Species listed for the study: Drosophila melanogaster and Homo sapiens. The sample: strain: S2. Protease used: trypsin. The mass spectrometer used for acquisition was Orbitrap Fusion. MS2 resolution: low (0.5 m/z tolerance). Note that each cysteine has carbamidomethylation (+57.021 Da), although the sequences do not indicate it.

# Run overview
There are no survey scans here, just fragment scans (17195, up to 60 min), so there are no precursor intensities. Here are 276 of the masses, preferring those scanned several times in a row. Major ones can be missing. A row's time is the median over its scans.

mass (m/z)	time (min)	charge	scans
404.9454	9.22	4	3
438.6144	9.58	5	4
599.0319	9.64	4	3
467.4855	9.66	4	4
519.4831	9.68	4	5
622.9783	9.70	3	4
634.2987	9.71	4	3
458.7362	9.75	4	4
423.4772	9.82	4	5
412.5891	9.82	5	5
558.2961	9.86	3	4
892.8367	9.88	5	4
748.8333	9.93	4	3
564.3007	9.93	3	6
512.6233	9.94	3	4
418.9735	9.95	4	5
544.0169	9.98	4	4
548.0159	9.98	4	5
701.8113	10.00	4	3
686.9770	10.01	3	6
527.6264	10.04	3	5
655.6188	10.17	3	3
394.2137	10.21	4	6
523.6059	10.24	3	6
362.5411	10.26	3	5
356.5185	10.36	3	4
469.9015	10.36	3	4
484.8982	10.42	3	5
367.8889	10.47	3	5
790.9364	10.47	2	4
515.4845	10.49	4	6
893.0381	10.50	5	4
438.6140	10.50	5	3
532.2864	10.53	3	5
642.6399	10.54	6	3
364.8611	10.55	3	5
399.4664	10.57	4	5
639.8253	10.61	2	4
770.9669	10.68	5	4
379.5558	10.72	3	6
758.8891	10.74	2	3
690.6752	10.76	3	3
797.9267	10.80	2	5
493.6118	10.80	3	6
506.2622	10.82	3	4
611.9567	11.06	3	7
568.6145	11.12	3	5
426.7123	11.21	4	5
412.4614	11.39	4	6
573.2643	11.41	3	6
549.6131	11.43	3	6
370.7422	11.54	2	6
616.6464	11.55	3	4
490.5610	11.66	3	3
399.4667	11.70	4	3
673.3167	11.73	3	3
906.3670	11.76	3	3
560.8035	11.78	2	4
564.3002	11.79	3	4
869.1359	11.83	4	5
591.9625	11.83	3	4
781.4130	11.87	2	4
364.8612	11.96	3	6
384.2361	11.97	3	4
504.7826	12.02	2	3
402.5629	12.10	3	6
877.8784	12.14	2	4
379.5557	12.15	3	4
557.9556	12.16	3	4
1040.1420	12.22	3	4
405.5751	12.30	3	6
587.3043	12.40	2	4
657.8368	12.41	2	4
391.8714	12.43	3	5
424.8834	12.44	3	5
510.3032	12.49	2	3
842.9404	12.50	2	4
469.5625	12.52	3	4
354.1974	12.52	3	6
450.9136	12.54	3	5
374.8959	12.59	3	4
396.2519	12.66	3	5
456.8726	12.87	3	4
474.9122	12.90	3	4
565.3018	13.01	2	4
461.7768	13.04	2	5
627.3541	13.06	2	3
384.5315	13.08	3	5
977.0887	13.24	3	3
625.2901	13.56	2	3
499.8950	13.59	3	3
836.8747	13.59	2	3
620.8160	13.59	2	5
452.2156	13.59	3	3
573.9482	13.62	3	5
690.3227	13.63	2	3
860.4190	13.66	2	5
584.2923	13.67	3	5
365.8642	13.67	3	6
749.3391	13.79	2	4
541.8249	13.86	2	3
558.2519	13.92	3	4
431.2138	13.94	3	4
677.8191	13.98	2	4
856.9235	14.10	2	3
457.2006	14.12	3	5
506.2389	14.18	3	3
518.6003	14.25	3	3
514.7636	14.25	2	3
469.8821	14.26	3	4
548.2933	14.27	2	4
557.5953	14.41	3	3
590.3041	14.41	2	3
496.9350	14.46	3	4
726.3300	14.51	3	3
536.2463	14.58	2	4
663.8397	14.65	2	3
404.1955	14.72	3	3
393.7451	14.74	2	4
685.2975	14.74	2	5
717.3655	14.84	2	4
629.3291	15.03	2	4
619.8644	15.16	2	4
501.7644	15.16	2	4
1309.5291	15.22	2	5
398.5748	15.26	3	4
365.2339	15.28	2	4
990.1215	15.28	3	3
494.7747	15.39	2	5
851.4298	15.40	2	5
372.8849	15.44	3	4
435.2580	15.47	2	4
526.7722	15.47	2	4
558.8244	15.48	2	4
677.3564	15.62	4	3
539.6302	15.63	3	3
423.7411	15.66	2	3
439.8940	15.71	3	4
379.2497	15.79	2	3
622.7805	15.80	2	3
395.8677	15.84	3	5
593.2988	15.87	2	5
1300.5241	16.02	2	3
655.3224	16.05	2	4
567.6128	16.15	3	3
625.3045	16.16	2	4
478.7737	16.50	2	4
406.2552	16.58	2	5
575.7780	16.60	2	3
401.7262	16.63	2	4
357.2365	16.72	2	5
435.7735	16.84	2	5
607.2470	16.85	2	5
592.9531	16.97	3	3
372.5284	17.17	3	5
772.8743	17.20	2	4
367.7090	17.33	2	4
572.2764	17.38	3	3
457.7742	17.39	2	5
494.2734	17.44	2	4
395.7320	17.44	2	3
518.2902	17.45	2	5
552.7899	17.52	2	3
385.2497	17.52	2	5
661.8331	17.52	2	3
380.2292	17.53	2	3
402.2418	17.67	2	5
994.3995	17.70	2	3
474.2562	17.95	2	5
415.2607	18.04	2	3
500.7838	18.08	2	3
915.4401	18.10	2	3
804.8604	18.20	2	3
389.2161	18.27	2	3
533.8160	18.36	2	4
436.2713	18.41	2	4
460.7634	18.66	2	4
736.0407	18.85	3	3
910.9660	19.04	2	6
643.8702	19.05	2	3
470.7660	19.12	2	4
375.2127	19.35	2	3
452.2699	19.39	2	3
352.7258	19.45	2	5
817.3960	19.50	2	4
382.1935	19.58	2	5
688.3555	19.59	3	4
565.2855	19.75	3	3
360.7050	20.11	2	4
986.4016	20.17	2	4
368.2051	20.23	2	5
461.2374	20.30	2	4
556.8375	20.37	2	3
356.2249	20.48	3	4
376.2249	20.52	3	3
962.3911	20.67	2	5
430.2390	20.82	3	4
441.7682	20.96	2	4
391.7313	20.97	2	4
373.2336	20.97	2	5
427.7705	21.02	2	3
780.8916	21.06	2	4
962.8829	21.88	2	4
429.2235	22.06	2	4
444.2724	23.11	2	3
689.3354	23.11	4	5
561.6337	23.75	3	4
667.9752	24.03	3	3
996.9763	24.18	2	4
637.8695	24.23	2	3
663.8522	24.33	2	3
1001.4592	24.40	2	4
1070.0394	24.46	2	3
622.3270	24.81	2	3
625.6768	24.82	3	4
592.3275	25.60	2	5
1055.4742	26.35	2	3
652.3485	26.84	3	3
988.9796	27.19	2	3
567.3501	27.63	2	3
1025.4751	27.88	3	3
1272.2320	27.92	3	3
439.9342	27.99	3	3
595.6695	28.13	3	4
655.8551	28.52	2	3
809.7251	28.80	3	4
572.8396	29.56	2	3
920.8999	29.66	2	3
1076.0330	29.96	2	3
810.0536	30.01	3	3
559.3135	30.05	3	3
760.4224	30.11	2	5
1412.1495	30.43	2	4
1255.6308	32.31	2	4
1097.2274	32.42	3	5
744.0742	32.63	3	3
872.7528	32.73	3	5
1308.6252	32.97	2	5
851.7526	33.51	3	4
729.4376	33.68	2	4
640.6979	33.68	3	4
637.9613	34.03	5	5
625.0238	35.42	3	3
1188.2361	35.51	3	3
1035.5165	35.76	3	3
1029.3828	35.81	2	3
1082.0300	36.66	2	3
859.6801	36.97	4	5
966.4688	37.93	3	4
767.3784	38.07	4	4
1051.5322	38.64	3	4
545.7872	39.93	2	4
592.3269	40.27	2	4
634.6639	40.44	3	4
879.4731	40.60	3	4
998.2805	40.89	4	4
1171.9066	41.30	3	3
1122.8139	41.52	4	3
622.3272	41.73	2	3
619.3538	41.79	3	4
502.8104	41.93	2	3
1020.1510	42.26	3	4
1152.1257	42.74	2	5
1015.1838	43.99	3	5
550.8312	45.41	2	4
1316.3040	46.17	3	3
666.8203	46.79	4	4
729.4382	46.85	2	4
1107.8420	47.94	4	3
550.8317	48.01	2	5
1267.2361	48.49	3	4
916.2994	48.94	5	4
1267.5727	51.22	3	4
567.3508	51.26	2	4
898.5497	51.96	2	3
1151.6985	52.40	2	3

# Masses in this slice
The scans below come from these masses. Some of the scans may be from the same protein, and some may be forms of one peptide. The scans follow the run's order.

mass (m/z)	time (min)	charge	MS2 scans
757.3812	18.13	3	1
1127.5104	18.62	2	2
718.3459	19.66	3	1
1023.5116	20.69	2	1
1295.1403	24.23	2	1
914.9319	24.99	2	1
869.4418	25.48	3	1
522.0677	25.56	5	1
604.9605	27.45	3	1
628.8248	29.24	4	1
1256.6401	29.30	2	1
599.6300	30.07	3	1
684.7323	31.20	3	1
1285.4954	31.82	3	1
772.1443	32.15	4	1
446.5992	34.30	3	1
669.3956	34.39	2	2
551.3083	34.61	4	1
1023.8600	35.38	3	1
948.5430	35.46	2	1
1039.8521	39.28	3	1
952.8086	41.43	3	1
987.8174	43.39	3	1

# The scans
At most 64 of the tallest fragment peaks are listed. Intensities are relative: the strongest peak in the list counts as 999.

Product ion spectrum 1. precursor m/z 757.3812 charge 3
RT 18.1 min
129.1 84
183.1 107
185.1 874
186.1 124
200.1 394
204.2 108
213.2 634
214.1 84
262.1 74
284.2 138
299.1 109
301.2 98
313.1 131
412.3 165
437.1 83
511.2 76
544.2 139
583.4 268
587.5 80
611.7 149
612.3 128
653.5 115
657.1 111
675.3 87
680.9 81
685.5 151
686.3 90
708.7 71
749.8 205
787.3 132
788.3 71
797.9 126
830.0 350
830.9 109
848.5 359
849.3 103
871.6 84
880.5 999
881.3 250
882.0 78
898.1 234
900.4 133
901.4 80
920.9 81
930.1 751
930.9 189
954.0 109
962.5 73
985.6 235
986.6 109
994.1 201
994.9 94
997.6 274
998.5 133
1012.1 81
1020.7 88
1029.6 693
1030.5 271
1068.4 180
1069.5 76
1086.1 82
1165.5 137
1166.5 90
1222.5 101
Fragment assignments: 129.1 -> y1-H2O, 185.1 -> a2, 204.2 -> y2, 213.2 -> b2, 284.2 -> b3, 412.3 -> b4, 511.2 -> b5, 544.2 -> y5, 583.4 -> y11(2+), 587.5 -> y16(3+), 611.7 -> y12(2+), 612.3 -> b6, 685.5 -> y13(2+), 749.8 -> y14(2+), 787.3 -> y7, 788.3 -> y7 isotope, 830.0 -> y15(2+), 880.5 -> y16(2+), 900.4 -> y8, 930.1 -> y17(2+), 994.1 -> y18(2+), 1029.6 -> y19(2+), 1068.4 -> y10, 1069.5 -> y10 isotope, 1086.1 -> y20(2+), 1165.5 -> y11, 1166.5 -> y11 isotope, 1222.5 -> y12
Peptide: VLAQVTCEM(ox)GPPALSRPNEGK [99%]
Source protein: Exosome complex component RRP45 (Rrp45, Q8T4A9)

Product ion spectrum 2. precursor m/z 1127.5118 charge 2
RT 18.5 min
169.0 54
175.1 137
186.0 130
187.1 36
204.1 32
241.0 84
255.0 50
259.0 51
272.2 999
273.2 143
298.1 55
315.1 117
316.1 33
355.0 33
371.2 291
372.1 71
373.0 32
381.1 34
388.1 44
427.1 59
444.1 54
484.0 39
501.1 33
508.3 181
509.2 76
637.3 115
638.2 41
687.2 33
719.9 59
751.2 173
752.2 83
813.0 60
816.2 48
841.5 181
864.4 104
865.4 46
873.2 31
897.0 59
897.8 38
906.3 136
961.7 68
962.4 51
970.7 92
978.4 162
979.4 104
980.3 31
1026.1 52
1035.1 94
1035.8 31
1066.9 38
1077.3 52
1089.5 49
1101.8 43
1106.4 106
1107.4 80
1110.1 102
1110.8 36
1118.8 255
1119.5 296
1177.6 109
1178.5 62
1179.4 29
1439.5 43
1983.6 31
Fragment assignments: 169.0 -> b2-NH3, 175.1 -> y1, 186.0 -> b2, 255.0 -> y2-NH3, 272.2 -> y2, 298.1 -> b3-NH3, 315.1 -> b3, 371.2 -> y3, 372.1 -> y3 isotope, 427.1 -> b4-NH3, 444.1 -> b4, 508.3 -> y4, 509.2 -> y4 isotope, 637.3 -> y5, 638.2 -> y5 isotope, 687.2 -> b7, 719.9 -> y13(2+), 751.2 -> y6, 752.2 -> y6 isotope, 813.0 -> y15(2+), 816.2 -> b8, 841.5 -> y16(2+), 864.4 -> y7, 865.4 -> y7 isotope, 873.2 -> b9, 897.0 -> y17-H2O(2+), 906.3 -> y17(2+), 970.7 -> y18(2+), 978.4 -> y8, 979.4 -> y8 isotope, 1035.1 -> y19(2+), 1077.3 -> b11, 1089.5 -> y9-NH3, 1106.4 -> y9, 1107.4 -> y9 isotope, 1118.8 -> prec-H2O(2+), 1177.6 -> y10, 1178.5 -> y10 isotope
Peptide: GQEEEGGEGGFAQNLNEHVPR [99%]
Source protein: Exosome complex component RRP4 (Rrp4-RA, M9THE4)

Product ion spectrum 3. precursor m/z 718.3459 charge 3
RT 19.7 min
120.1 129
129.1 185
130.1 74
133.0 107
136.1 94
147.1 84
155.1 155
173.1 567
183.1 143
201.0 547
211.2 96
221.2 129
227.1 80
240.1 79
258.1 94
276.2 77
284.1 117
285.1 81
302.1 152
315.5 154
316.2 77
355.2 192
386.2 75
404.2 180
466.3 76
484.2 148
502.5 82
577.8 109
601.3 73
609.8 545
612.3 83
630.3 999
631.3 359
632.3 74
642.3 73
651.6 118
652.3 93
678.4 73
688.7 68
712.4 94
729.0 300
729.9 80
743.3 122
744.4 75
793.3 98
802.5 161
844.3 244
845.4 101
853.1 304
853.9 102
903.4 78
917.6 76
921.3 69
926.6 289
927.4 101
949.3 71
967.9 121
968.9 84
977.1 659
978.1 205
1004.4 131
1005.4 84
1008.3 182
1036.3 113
Fragment assignments: 120.1 -> F immonium, 129.1 -> y1-H2O, 147.1 -> y1, 173.1 -> a2, 183.1 -> b2-H2O, 201.0 -> b2, 601.3 -> a6, 612.3 -> y10(2+), 678.4 -> y5-NH3, 712.4 -> prec-H2O(3+), 949.3 -> y8-NH3, 977.1 -> y16(2+), 1004.4 -> b17(2+)
Peptide: VTAEDLDWEKEAAFQCIK [40%]
Source protein: Putative POM121-like protein 1 (POM121L1P, Q3SYA9, Homo sapiens), if the peptide is right

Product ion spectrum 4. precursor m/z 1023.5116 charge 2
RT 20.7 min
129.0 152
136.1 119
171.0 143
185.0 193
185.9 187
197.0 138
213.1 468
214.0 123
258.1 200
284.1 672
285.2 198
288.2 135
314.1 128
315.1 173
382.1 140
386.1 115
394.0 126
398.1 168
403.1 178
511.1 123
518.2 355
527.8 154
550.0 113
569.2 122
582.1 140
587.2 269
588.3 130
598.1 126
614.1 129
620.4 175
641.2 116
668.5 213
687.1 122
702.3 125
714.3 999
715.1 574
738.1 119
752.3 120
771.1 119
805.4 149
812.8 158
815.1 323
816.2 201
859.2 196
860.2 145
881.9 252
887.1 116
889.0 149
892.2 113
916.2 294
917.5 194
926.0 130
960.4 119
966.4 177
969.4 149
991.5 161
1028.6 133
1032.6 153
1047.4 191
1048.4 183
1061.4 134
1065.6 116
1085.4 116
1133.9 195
Fragment assignments: 129.0 -> y1-H2O, 185.0 -> a2, 213.1 -> b2, 258.1 -> y2-NH3, 284.1 -> b3, 386.1 -> y3-NH3, 403.1 -> y3, 518.2 -> y4, 714.3 -> y6, 715.1 -> y6 isotope, 815.1 -> y7, 816.2 -> y7 isotope, 881.9 -> y16(2+), 916.2 -> y8, 917.5 -> y17(2+), 1047.4 -> y9
Peptide: LVAVNADTSQMTTPVDQQK [99%]
Source protein: G/T mismatch-specific thymine DNA glycosylase (Tdg, Q9V4D8)

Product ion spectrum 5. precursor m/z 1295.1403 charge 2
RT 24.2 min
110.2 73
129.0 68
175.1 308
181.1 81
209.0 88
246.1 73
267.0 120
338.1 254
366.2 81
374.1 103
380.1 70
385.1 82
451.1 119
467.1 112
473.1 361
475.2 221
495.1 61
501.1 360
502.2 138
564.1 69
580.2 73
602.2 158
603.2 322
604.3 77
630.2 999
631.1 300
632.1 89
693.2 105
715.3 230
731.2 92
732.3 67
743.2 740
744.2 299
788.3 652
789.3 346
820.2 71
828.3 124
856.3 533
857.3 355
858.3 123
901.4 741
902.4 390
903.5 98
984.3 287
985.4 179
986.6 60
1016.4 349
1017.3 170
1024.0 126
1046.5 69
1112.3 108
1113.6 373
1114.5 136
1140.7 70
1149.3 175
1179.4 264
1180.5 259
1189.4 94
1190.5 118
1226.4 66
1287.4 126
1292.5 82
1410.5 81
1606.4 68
Fragment assignments: 175.1 -> y1, 246.1 -> y2, 374.1 -> y3, 473.1 -> a4, 475.2 -> y4, 501.1 -> b4, 502.2 -> b4 isotope, 602.2 -> a5, 603.2 -> y5, 604.3 -> y5 isotope, 630.2 -> b5, 631.1 -> b5 isotope, 715.3 -> a6, 731.2 -> y6, 743.2 -> b6, 744.2 -> b6 isotope, 788.3 -> y7, 789.3 -> y7 isotope, 828.3 -> a7, 856.3 -> b7, 857.3 -> b7 isotope, 901.4 -> y8, 902.4 -> y8 isotope, 984.3 -> b8, 985.4 -> b8 isotope, 1016.4 -> y9, 1017.3 -> y9 isotope, 1112.3 -> b9, 1113.6 -> y19(2+), 1149.3 -> y20(2+), 1179.4 -> y10, 1226.4 -> b10, 1292.5 -> y11, 1410.5 -> b12
Peptide: YEAHELLQQNAIYDIGQQTQAR [99%]
Source protein: Exosome complex component RRP4 (Rrp4-RA, M9THE4)

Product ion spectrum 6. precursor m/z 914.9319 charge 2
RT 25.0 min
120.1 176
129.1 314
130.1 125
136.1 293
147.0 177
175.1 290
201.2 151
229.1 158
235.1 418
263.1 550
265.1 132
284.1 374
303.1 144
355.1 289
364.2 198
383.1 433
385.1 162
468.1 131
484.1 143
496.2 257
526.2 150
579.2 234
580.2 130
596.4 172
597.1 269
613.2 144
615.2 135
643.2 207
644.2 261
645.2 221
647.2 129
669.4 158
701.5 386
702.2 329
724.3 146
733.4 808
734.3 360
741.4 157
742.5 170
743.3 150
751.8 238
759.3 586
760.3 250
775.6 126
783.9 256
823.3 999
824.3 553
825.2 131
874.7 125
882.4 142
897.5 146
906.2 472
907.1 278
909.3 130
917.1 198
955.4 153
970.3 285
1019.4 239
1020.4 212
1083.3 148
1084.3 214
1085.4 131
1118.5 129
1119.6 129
Fragment assignments: 120.1 -> F immonium, 136.1 -> Y immonium, 175.1 -> y1, 235.1 -> a2, 263.1 -> b2, 364.2 -> b3, 526.2 -> y4, 579.2 -> y5-H2O, 597.1 -> y5, 647.2 -> b6, 733.4 -> y13(2+), 783.9 -> y14(2+), 823.3 -> y7, 824.3 -> y7 isotope, 906.2 -> prec-H2O(2+), 970.3 -> y8, 1083.3 -> y9
Peptide: VYTPGEVLM(ox)PEAGFM(ox)R [99%]
Source protein: Exosome complex component RRP4 (Rrp4-RA, M9THE4)

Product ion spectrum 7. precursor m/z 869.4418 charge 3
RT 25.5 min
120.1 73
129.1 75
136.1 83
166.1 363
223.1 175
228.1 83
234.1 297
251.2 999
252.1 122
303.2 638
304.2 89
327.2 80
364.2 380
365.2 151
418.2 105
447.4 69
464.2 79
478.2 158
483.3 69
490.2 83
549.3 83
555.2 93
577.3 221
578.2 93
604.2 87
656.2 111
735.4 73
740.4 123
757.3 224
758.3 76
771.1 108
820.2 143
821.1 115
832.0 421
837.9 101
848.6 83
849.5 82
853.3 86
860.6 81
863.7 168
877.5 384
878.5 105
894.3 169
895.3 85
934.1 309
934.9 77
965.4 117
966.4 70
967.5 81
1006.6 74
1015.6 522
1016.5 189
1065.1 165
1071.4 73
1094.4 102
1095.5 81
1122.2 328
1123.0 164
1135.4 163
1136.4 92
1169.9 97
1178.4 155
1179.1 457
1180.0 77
Fragment assignments: 120.1 -> F immonium, 136.1 -> Y immonium, 223.1 -> a2, 251.2 -> b2, 303.2 -> y2, 364.2 -> b3, 418.2 -> y3, 478.2 -> b4, 483.3 -> y8(2+), 555.2 -> y4, 577.3 -> b5, 578.2 -> b5 isotope, 656.2 -> y5, 735.4 -> y12(2+), 740.4 -> b6, 757.3 -> y6, 758.3 -> y6 isotope, 771.1 -> y13(2+), 832.0 -> y22(3+), 853.3 -> b7, 863.7 -> prec-H2O(3+), 877.5 -> y16(2+), 894.3 -> y7, 895.3 -> y7 isotope, 934.1 -> y17(2+), 965.4 -> y8, 966.4 -> y8 isotope, 967.5 -> b9, 1006.6 -> y18-H2O(2+), 1015.6 -> y18(2+), 1065.1 -> y19(2+), 1094.4 -> y9, 1095.5 -> y9 isotope, 1122.2 -> y20(2+), 1179.1 -> y21(2+)
Peptide: IHLNVYLGGVAFLDEAHTTHDQR [99%]
Source protein: Exosome complex component RRP45 (Rrp45, Q8T4A9)

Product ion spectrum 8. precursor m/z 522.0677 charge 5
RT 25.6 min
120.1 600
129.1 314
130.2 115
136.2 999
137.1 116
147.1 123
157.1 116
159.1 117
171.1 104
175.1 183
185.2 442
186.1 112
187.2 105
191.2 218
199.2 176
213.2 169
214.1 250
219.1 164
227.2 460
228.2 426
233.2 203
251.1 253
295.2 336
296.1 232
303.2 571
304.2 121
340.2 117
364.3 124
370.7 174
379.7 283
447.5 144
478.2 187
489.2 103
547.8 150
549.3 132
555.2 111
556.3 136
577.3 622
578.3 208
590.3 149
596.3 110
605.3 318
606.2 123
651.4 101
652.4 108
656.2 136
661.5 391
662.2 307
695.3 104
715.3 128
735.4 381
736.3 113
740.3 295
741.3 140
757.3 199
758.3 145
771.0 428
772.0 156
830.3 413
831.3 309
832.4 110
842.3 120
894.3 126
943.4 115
Same neutral mass as scan 7, in a different charge state and at about the same time. Recurring here: scan 7's b5, y2, y4, y5, y6, y7, y12(2+) and y13(2+).
Fragment assignments: 120.1 -> F immonium, 136.2 -> Y immonium, 157.1 -> y1-H2O, 175.1 -> y1, 251.1 -> b2, 303.2 -> y2, 364.3 -> b3, 370.7 -> b6(2+), 478.2 -> b4, 549.3 -> a5, 555.2 -> y4, 577.3 -> b5, 578.3 -> b5 isotope, 605.3 -> y10(2+), 656.2 -> y5, 661.5 -> y11(2+), 735.4 -> y12(2+), 740.3 -> b6 or y6-NH3, 757.3 -> y6, 771.0 -> y13(2+), 894.3 -> y7
Peptide: IHLNVYLGGVAFLDEAHTTHDQR [99%]
Source protein: Exosome complex component RRP45 (Rrp45, Q8T4A9)

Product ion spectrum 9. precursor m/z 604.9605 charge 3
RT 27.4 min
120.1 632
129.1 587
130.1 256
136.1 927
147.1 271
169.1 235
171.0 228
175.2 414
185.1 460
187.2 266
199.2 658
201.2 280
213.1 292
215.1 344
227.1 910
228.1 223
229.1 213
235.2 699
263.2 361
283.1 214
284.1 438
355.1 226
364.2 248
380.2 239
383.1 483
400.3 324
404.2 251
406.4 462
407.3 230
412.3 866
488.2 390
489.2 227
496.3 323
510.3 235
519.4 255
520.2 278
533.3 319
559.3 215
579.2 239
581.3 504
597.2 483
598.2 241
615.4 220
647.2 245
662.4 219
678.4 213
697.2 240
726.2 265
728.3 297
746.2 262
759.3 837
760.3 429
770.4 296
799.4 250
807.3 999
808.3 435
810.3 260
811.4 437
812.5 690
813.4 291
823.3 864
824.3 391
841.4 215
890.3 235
Relative to scan 6, this peptide measures about 15.99 Da lighter. Shared peaks include scan 6's b2, b3, b6 and y1. Moved by the same mass: scan 6's y4 to 510.3, y5 to 581.3, y7 to 807.3.
Fragment assignments: 120.1 -> F immonium, 136.1 -> Y immonium, 175.2 -> y1, 235.2 -> a2, 263.2 -> b2, 364.2 -> b3, 404.2 -> y7(2+), 510.3 -> y4, 581.3 -> y5, 647.2 -> b6, 728.3 -> b7-H2O, 807.3 -> y7, 808.3 -> y7 isotope, 841.4 -> b8-H2O
Peptide: VYTPGEVLM(ox)PEAGFMR [80%] or VYTPGEVLMPEAGFM(ox)R [20%]
The site of the modification is ambiguous.
Source protein: Exosome complex component RRP4 (Rrp4-RA, M9THE4)

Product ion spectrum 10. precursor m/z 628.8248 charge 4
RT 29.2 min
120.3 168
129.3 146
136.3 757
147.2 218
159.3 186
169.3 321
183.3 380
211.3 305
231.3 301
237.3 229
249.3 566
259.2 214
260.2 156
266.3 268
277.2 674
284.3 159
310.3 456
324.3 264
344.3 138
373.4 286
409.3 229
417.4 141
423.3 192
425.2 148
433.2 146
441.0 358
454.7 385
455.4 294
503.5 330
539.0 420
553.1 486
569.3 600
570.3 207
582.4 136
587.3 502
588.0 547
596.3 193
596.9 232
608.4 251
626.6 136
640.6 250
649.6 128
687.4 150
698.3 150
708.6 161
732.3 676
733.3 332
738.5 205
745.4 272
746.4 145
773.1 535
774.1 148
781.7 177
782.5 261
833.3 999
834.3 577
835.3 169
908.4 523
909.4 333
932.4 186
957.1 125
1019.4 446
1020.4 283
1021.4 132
Fragment assignments: 120.3 -> F immonium, 136.3 -> Y immonium, 147.2 -> y1, 249.3 -> a2, 259.2 -> b2-H2O, 277.2 -> b2, 310.3 -> y2, 409.3 -> y3, 417.4 -> y6(2+), 569.3 -> y4, 570.3 -> y4 isotope, 582.4 -> b5-H2O, 608.4 -> y10(2+), 640.6 -> b10-H2O(2+), 649.6 -> b10(2+), 698.3 -> b11(2+), 708.6 -> y17(3+), 732.3 -> y5, 733.3 -> y5 isotope, 738.5 -> b12-H2O(2+), 833.3 -> y6, 834.3 -> y6 isotope, 932.4 -> y7, 957.1 -> y15(2+), 1019.4 -> y8, 1020.4 -> y8 isotope
Peptide: EFIPLLFHHYPVSVTYCVYK [99%]
Source protein: Exosome complex component RRP45 (Rrp45, Q8T4A9)

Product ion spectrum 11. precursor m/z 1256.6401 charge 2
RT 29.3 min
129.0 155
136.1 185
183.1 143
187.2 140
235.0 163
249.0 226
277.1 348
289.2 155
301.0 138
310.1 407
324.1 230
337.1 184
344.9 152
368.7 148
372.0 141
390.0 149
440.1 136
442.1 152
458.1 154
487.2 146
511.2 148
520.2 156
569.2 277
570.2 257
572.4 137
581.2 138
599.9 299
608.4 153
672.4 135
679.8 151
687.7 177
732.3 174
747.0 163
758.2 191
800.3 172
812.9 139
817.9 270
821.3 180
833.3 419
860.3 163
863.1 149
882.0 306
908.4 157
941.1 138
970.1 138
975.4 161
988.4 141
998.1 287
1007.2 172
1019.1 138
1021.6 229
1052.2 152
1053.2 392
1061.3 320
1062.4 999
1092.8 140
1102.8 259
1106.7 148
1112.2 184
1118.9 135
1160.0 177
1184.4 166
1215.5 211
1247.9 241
The same neutral mass as scan 10, in a different charge state and at about the same time. Shared peaks include that scan's b2, y2, y4, y5, y6 and y10(2+).
Fragment assignments: 129.0 -> y1-H2O, 136.1 -> Y immonium, 249.0 -> a2, 277.1 -> b2, 310.1 -> y2, 372.0 -> b3-H2O, 390.0 -> b3, 487.2 -> b4, 569.2 -> y4, 572.4 -> a5, 608.4 -> y10(2+), 732.3 -> y5, 833.3 -> y6, 860.3 -> b7, 882.0 -> b15-H2O(2+), 1062.4 -> y17(2+), 1215.5 -> y10
Peptide: EFIPLLFHHYPVSVTYCVYK [99%]
Source protein: Exosome complex component RRP45 (Rrp45, Q8T4A9)

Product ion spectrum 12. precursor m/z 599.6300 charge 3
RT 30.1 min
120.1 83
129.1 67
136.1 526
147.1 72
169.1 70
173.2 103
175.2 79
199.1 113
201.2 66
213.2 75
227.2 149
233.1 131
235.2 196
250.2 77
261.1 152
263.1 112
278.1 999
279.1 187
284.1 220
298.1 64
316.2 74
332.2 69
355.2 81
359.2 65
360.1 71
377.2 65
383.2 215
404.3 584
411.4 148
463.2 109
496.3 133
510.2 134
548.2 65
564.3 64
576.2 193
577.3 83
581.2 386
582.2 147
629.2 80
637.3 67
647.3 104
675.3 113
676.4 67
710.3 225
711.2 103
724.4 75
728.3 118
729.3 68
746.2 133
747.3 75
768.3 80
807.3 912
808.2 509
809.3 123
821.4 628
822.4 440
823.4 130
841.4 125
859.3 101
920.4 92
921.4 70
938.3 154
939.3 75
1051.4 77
Against scan 6, this peptide measures about 31.98 Da lighter. Recurring here: scan 6's b2, b6 and y1. Moved by the same mass, divided by the ion's charge: scan 6's y8 to 938.3, y9 to 1051.4, y14(2+) to 768.3.
Fragment assignments: 120.1 -> F immonium, 136.1 -> Y immonium, 175.2 -> y1, 227.2 -> y3(2+), 263.1 -> b2, 404.3 -> y7(2+), 510.2 -> y4, 576.2 -> y10(2+), 581.2 -> y5, 582.2 -> y5 isotope, 629.2 -> b6-H2O, 647.3 -> b6, 710.3 -> y6, 711.2 -> y6 isotope, 728.3 -> b7-H2O, 729.3 -> b7-H2O isotope, 746.2 -> b7 or b14(2+), 768.3 -> y14(2+), 807.3 -> y7, 808.2 -> y7 isotope, 841.4 -> b8-H2O, 859.3 -> b8, 920.4 -> y8-H2O, 938.3 -> y8, 939.3 -> y8 isotope, 1051.4 -> y9
Peptide: VYTPGEVLMPEAGFMR [99%]
Source protein: Exosome complex component RRP4 (Rrp4-RA, M9THE4)

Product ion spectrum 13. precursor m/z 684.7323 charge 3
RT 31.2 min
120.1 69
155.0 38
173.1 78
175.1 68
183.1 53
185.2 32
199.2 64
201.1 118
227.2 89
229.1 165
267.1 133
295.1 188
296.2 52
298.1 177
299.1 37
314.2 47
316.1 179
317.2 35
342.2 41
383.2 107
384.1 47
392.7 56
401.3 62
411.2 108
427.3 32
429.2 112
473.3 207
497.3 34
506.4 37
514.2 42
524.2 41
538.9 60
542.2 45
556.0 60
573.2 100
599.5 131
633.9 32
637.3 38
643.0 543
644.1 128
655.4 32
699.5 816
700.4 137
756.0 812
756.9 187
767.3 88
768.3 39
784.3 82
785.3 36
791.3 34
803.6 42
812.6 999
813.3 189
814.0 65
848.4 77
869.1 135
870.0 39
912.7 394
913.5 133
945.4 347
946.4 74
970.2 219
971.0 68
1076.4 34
Fragment assignments: 175.1 -> y1, 201.1 -> a2, 229.1 -> b2, 298.1 -> b3-H2O, 314.2 -> y2-NH3, 316.1 -> b3, 392.7 -> y7(2+), 411.2 -> b4-H2O, 427.3 -> y3-NH3, 429.2 -> b4, 506.4 -> y9(2+), 524.2 -> b5-H2O, 556.0 -> y10(2+), 573.2 -> y4, 599.5 -> y11(2+), 637.3 -> b6-H2O, 643.0 -> y12(2+), 655.4 -> b6, 699.5 -> y13(2+), 756.0 -> y14(2+), 767.3 -> y7-NH3, 784.3 -> y7, 785.3 -> y7 isotope, 812.6 -> y15(2+), 869.1 -> y16(2+), 912.7 -> y17(2+), 970.2 -> y18(2+)
Peptide: LDSILLLSSVNLPGGELRR [99%]
Source protein: Exosome complex component RRP4 (Rrp4-RA, M9THE4)

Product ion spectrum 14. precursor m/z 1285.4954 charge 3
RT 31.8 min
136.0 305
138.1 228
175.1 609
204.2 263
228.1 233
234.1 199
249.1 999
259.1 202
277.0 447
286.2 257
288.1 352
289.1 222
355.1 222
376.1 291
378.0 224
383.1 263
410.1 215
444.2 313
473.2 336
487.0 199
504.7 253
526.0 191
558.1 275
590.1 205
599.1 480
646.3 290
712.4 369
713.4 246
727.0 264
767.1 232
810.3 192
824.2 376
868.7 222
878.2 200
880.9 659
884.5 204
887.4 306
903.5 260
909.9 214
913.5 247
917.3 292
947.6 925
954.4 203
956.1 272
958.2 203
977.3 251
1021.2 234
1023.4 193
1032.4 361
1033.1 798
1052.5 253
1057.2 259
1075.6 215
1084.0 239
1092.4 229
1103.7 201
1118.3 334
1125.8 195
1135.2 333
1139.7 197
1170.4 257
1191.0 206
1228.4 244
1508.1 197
Fragment assignments: 136.0 -> Y immonium, 175.1 -> y1, 249.1 -> a2, 259.1 -> b2-H2O, 277.0 -> b2, 288.1 -> y2, 599.1 -> y5, 712.4 -> y6, 810.3 -> y7-NH3, 824.2 -> y14(2+), 880.9 -> y15(2+), 954.4 -> y16(2+), 1092.4 -> b9-H2O, 1125.8 -> y19(2+), 1228.4 -> y10-NH3
Peptide: IYDDDDEDEYDSELDDFIDDGDCEEDISSHIR [90%]
Source protein: Protein SPT2 homolog (CG5815, Q8IMP6)

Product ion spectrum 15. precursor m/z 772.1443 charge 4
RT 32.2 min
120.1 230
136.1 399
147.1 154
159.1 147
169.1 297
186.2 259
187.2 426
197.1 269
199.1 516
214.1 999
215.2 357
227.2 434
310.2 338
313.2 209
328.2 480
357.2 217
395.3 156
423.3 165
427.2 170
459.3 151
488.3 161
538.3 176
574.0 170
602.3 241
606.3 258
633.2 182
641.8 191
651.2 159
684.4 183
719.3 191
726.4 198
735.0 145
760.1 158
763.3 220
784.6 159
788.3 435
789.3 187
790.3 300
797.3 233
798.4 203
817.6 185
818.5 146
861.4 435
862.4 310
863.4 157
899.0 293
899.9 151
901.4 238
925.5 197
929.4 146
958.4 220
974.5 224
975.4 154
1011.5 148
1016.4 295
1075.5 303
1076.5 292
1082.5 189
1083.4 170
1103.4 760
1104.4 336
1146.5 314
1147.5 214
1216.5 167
Fragment assignments: 120.1 -> F immonium, 136.1 -> Y immonium, 214.1 -> b2, 313.2 -> b3, 427.2 -> b4, 459.3 -> y3, 538.3 -> y9(2+), 574.0 -> y10(2+), 606.3 -> y4, 719.3 -> y5, 760.1 -> y14(2+), 784.6 -> b14(2+), 790.3 -> y6, 817.6 -> y15(2+), 861.4 -> y7, 862.4 -> y7 isotope, 899.0 -> y16(2+), 958.4 -> y26(3+), 974.5 -> y8, 975.4 -> y8 isotope, 1075.5 -> y9, 1146.5 -> y10, 1147.5 -> y10 isotope
Peptide: VNVNVLNHDGNLYDASTIATLAALM(ox)HFR [99%]
Source protein: Exosome complex component RRP45 (Rrp45, Q8T4A9)

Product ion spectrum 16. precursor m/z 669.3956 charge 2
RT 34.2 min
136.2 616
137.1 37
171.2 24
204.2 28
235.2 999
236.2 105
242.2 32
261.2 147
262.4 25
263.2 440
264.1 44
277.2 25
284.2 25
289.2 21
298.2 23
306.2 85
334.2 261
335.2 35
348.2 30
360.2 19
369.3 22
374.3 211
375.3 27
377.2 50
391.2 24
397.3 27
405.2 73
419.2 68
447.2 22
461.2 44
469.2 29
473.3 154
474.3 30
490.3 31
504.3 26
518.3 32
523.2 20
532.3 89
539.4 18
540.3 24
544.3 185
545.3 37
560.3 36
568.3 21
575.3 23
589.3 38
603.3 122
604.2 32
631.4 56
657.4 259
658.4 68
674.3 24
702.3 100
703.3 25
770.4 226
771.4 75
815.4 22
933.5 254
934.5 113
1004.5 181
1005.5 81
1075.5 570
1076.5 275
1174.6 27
Fragment assignments: 204.2 -> y2, 235.2 -> a2, 261.2 -> y3, 263.2 -> b2, 306.2 -> a3, 334.2 -> b3, 374.3 -> y4, 375.3 -> y4 isotope, 377.2 -> a4, 405.2 -> b4, 473.3 -> y5, 474.3 -> y5 isotope, 540.3 -> a5, 544.3 -> y6, 545.3 -> y6 isotope, 568.3 -> b5, 657.4 -> y7, 658.4 -> y7 isotope, 770.4 -> y8, 771.4 -> y8 isotope, 933.5 -> y9, 934.5 -> y9 isotope, 1004.5 -> y10, 1005.5 -> y10 isotope, 1075.5 -> y11, 1076.5 -> y11 isotope
Peptide: YVAAYLLAVLGGK [99%]
Source protein: Large ribosomal subunit protein P2 (RpLP2, P05389)

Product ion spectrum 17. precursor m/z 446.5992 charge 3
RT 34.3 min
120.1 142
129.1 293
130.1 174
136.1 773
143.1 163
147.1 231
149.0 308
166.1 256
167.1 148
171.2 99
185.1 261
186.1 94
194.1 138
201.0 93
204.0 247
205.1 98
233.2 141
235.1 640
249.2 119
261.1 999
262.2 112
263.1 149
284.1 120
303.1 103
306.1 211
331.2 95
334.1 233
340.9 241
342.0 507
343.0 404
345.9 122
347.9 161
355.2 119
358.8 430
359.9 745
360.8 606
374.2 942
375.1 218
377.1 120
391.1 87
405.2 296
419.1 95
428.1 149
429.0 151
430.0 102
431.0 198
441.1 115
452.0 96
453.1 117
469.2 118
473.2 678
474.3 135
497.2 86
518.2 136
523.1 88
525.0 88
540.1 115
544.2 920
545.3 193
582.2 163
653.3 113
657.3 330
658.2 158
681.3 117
Same neutral mass as scan 16, in a different charge state and at about the same time. Recurring here: that scan's b3, b4, y2, y3, y4, y5, y6 and y7.
Fragment assignments: 136.1 -> Y immonium, 147.1 -> y1, 204.0 -> y2, 235.1 -> a2, 261.1 -> y3, 263.1 -> b2, 306.1 -> a3, 334.1 -> b3, 374.2 -> y4, 375.1 -> y4 isotope, 405.2 -> b4, 473.2 -> y5, 474.3 -> y5 isotope, 544.2 -> y6, 545.3 -> y6 isotope, 657.3 -> y7, 658.2 -> y7 isotope, 681.3 -> b6
Peptide: YVAAYLLAVLGGK [99%]
Source protein: Large ribosomal subunit protein P2 (RpLP2, P05389)

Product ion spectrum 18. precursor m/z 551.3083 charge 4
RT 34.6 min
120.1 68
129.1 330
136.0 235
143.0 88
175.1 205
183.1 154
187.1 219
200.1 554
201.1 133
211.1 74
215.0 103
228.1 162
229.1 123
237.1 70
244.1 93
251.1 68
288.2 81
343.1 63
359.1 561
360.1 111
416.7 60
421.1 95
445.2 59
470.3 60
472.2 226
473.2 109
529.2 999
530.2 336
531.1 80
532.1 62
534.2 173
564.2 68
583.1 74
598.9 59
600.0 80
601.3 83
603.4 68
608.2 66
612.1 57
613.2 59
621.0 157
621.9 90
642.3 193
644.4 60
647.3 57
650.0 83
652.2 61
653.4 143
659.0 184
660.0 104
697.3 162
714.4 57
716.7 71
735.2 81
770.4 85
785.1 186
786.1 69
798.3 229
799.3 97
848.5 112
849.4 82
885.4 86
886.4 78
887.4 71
Fragment assignments: 136.0 -> Y immonium, 175.1 -> y1, 200.1 -> a2, 211.1 -> b2-NH3, 228.1 -> b2, 288.2 -> y2, 343.1 -> b3, 359.1 -> y3, 360.1 -> y3 isotope, 472.2 -> y4, 529.2 -> y5, 530.2 -> y5 isotope, 564.2 -> y10(2+), 642.3 -> y6, 716.7 -> b12(2+), 770.4 -> y7, 785.1 -> y14(2+), 885.4 -> y8
Peptide: NLDYKDVLDKLDQLGIAIR [99%]
Source protein: RNA-splicing ligase RtcB homolog (RtcB, Q9VIW7)

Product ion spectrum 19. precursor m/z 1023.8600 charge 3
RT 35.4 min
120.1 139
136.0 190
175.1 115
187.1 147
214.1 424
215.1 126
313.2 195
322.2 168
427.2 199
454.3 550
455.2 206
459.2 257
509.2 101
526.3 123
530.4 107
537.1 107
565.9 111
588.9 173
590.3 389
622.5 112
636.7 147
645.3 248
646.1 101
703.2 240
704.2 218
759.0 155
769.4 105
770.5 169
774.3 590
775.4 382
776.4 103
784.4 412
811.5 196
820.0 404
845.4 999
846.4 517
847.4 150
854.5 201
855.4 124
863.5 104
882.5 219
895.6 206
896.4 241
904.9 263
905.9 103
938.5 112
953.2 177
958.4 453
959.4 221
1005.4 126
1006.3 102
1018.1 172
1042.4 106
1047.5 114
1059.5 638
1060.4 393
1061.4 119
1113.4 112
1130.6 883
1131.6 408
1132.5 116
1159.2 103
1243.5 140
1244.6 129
Relative to scan 15, this peptide measures about 15.99 Da lighter. Shared peaks include scan 15's b2, b3, b4, b14(2+) and y3. Shifted by that mass: scan 15's y4 to 590.3, y5 to 703.2, y6 to 774.3, y7 to 845.4, y8 to 958.4.
Fragment assignments: 120.1 -> F immonium, 136.0 -> Y immonium, 175.1 -> y1, 214.1 -> b2, 313.2 -> b3, 322.2 -> y2, 427.2 -> b4, 459.2 -> y3, 509.2 -> b5-NH3, 526.3 -> b5, 530.4 -> y9(2+), 565.9 -> y10(2+), 588.9 -> b11(2+), 590.3 -> y4, 622.5 -> y11(2+), 645.3 -> b12(2+), 703.2 -> y5, 774.3 -> y6, 775.4 -> y6 isotope, 784.4 -> b14(2+), 820.0 -> b15(2+), 845.4 -> y7, 846.4 -> y7 isotope, 854.5 -> b16-H2O(2+), 863.5 -> b16(2+), 904.9 -> b17-H2O(2+), 938.5 -> y17-H2O(2+), 958.4 -> y8, 959.4 -> y8 isotope, 1005.4 -> b9, 1006.3 -> b9 isotope, 1018.1 -> prec-H2O(3+), 1047.5 -> b20-H2O(2+), 1059.5 -> y9, 1060.4 -> y9 isotope, 1130.6 -> y10, 1131.6 -> y10 isotope, 1159.2 -> y21(2+), 1243.5 -> y11, 1244.6 -> y11 isotope
Peptide: VNVNVLNHDGNLYDASTIATLAALMHFR [99%]
Source protein: Exosome complex component RRP45 (Rrp45, Q8T4A9)

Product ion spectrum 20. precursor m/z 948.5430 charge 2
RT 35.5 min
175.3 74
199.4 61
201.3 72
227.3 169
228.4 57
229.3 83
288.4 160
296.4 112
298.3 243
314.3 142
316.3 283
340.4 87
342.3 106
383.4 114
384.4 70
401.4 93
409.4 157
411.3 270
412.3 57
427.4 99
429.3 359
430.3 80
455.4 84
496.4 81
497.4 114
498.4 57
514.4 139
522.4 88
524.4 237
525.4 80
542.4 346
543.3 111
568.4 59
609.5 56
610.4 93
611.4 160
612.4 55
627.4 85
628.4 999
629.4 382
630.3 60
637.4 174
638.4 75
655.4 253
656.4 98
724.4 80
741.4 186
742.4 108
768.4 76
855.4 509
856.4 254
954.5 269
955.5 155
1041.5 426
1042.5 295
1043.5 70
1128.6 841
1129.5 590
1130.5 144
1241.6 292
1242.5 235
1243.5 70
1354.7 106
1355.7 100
Against scan 13, this peptide measures about 156.10 Da lighter. Recurring here: that scan's b2, b3, b4, b6 and y1. Shifted by that mass: that scan's y7 to 628.4 (y6 here).
Fragment assignments: 175.3 -> y1, 201.3 -> a2, 229.3 -> b2, 288.4 -> y2, 298.3 -> b3-H2O, 316.3 -> b3, 411.3 -> b4-H2O, 412.3 -> b4-H2O isotope, 429.3 -> b4, 430.3 -> b4 isotope, 514.4 -> a5 or y5-NH3, 524.4 -> b5-H2O, 525.4 -> b5-H2O isotope, 542.4 -> b5, 543.3 -> b5 isotope, 611.4 -> y6-NH3, 612.4 -> y6-NH3 isotope, 627.4 -> a6, 628.4 -> y6, 629.4 -> y6 isotope, 637.4 -> b6-H2O, 638.4 -> b6-H2O isotope, 655.4 -> b6, 656.4 -> b6 isotope, 724.4 -> y7-NH3, 741.4 -> y7, 742.4 -> y7 isotope, 768.4 -> b7, 855.4 -> y8 or b8, 954.5 -> y9, 955.5 -> y9 isotope, 1041.5 -> y10, 1042.5 -> y10 isotope, 1128.6 -> y11, 1129.5 -> y11 isotope, 1241.6 -> y12, 1242.5 -> y12 isotope, 1354.7 -> y13, 1355.7 -> y13 isotope
Peptide: LDSILLLSSVNLPGGELR [99%]
Source protein: Exosome complex component RRP4 (Rrp4-RA, M9THE4)

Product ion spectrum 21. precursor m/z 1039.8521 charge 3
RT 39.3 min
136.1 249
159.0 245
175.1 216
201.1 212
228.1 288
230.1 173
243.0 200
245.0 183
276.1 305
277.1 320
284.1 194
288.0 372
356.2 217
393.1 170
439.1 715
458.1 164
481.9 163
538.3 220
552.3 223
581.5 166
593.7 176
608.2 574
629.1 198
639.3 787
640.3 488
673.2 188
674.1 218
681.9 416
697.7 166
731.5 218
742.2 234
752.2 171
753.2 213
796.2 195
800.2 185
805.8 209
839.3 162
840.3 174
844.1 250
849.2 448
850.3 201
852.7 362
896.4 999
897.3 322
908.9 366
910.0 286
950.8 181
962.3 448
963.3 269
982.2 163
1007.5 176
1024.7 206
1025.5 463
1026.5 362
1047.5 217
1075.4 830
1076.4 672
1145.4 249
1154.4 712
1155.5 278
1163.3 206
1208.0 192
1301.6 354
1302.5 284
Fragment assignments: 136.1 -> Y immonium, 175.1 -> y1, 276.1 -> y2, 439.1 -> y3, 481.9 -> b8(2+), 538.3 -> b9(2+), 552.3 -> y4, 639.3 -> y5, 681.9 -> b12(2+), 731.5 -> b13(2+), 752.2 -> y6, 839.3 -> y7, 849.2 -> b7, 850.3 -> b7 isotope, 852.7 -> b15(2+), 896.4 -> y8, 897.3 -> y8 isotope, 908.9 -> b16(2+), 962.3 -> b8, 963.3 -> b8 isotope, 1025.5 -> y9, 1026.5 -> y9 isotope, 1047.5 -> b18(2+) or a9, 1075.4 -> b9, 1076.4 -> b9 isotope, 1145.4 -> b10-NH3, 1154.4 -> y10, 1155.5 -> y10 isotope, 1301.6 -> y11, 1302.5 -> y11 isotope
Peptide: RYLDEGDLISAEVQNIFEEGSLSLYTR [99%]
Source protein: Exosome complex component RRP4 (Rrp4-RA, M9THE4)

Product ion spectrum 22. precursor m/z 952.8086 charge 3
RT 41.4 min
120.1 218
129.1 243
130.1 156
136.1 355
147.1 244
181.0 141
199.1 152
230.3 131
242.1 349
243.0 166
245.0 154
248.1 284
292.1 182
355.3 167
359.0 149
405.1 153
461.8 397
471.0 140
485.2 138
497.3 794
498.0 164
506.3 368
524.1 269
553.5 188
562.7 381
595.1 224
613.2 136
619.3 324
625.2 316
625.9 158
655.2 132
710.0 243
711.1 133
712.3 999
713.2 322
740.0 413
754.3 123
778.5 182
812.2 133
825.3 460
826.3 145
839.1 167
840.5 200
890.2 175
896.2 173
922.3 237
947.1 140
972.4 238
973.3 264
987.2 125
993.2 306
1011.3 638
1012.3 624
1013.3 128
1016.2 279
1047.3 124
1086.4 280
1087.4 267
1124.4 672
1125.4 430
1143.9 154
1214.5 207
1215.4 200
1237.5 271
Fragment assignments: none made
Peptide: no peptide assigned

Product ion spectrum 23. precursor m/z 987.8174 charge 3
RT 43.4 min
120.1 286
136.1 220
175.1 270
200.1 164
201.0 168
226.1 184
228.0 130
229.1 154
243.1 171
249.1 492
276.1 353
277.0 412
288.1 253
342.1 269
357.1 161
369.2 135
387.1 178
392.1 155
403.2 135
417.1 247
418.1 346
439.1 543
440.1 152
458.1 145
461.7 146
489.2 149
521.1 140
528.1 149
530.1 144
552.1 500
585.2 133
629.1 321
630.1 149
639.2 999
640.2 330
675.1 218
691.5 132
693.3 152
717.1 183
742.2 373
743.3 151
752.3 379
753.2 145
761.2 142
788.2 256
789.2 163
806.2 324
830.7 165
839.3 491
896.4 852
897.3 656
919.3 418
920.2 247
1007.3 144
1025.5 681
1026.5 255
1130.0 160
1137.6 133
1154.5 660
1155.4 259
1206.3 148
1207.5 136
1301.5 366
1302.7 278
Relative to scan 21, this peptide measures about 156.10 Da lighter. The peaks in common include scan 21's y4, y5, y6, y7, y8, y9, y10 and y11. Shifted by that mass, divided by the ion's charge: that scan's b7 to 693.3 (b6 here), b8 to 806.2 (b7 here), b9 to 919.3 (b8 here), b16(2+) to 830.7 (b15(2+) here).
Fragment assignments: 120.1 -> F immonium, 136.1 -> Y immonium, 175.1 -> y1, 249.1 -> a2, 276.1 -> y2, 277.0 -> b2, 392.1 -> b3, 439.1 -> y3, 440.1 -> y3 isotope, 521.1 -> b4, 552.1 -> y4, 639.2 -> y5, 640.2 -> y5 isotope, 675.1 -> b6-H2O, 693.3 -> b6, 717.1 -> b13(2+), 752.3 -> y6, 753.2 -> y6 isotope, 788.2 -> b7-H2O, 789.2 -> b7-H2O isotope, 806.2 -> b7, 830.7 -> b15(2+), 839.3 -> y7, 896.4 -> y8, 919.3 -> b8, 920.2 -> b8 isotope, 1025.5 -> y9, 1026.5 -> y9 isotope, 1154.5 -> y10, 1155.4 -> y10 isotope, 1206.3 -> b11, 1207.5 -> b11 isotope, 1301.5 -> y11, 1302.7 -> y11 isotope
Peptide: YLDEGDLISAEVQNIFEEGSLSLYTR [99%]
Source protein: Exosome complex component RRP4 (Rrp4-RA, M9THE4)

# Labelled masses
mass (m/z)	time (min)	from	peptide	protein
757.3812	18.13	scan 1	VLAQVTCEM(ox)GPPALSRPNEGK	Rrp45
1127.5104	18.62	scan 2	GQEEEGGEGGFAQNLNEHVPR	Rrp4-RA
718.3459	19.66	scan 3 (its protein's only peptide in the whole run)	VTAEDLDWEKEAAFQCIK (only a guess)	POM121L1P, if the peptide is right (rests on one peptide)
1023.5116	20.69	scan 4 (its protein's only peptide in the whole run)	LVAVNADTSQMTTPVDQQK	Tdg (rests on one peptide)
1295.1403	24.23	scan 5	YEAHELLQQNAIYDIGQQTQAR	Rrp4-RA
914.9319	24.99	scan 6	VYTPGEVLM(ox)PEAGFM(ox)R	Rrp4-RA
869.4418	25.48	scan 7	IHLNVYLGGVAFLDEAHTTHDQR	Rrp45
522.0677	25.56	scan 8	IHLNVYLGGVAFLDEAHTTHDQR	Rrp45
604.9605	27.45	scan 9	VYTPGEVLM(ox)PEAGFMR (site uncertain)	Rrp4-RA
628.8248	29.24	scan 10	EFIPLLFHHYPVSVTYCVYK	Rrp45
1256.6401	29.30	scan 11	EFIPLLFHHYPVSVTYCVYK	Rrp45
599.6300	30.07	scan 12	VYTPGEVLMPEAGFMR	Rrp4-RA
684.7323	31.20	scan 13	LDSILLLSSVNLPGGELRR	Rrp4-RA
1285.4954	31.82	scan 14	IYDDDDEDEYDSELDDFIDDGDCEEDISSHIR	CG5815
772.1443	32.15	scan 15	VNVNVLNHDGNLYDASTIATLAALM(ox)HFR	Rrp45
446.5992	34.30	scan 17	YVAAYLLAVLGGK	RpLP2
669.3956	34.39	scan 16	YVAAYLLAVLGGK	RpLP2
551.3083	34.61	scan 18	NLDYKDVLDKLDQLGIAIR	RtcB
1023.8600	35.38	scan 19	VNVNVLNHDGNLYDASTIATLAALMHFR	Rrp45
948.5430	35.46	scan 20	LDSILLLSSVNLPGGELR	Rrp4-RA
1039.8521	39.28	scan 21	RYLDEGDLISAEVQNIFEEGSLSLYTR	Rrp4-RA
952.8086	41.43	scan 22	unknown	-
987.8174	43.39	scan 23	YLDEGDLISAEVQNIFEEGSLSLYTR	Rrp4-RA

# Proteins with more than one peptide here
- Scans 1, 7, 8, 10, 11, 15 and 19: 4 peptides of Exosome complex component RRP45 (Rrp45, Q8T4A9). These scans cover residues 61-104, 140-167 and 187-206 of its 412 residues.
- Scans 2, 5, 6, 9, 12, 13, 20, 21 and 23: 7 peptides of Exosome complex component RRP4 (Rrp4-RA, M9THE4). These scans cover residues 50-65, 128-146, 157-183, 234-254 and 292-313 of its 319 residues.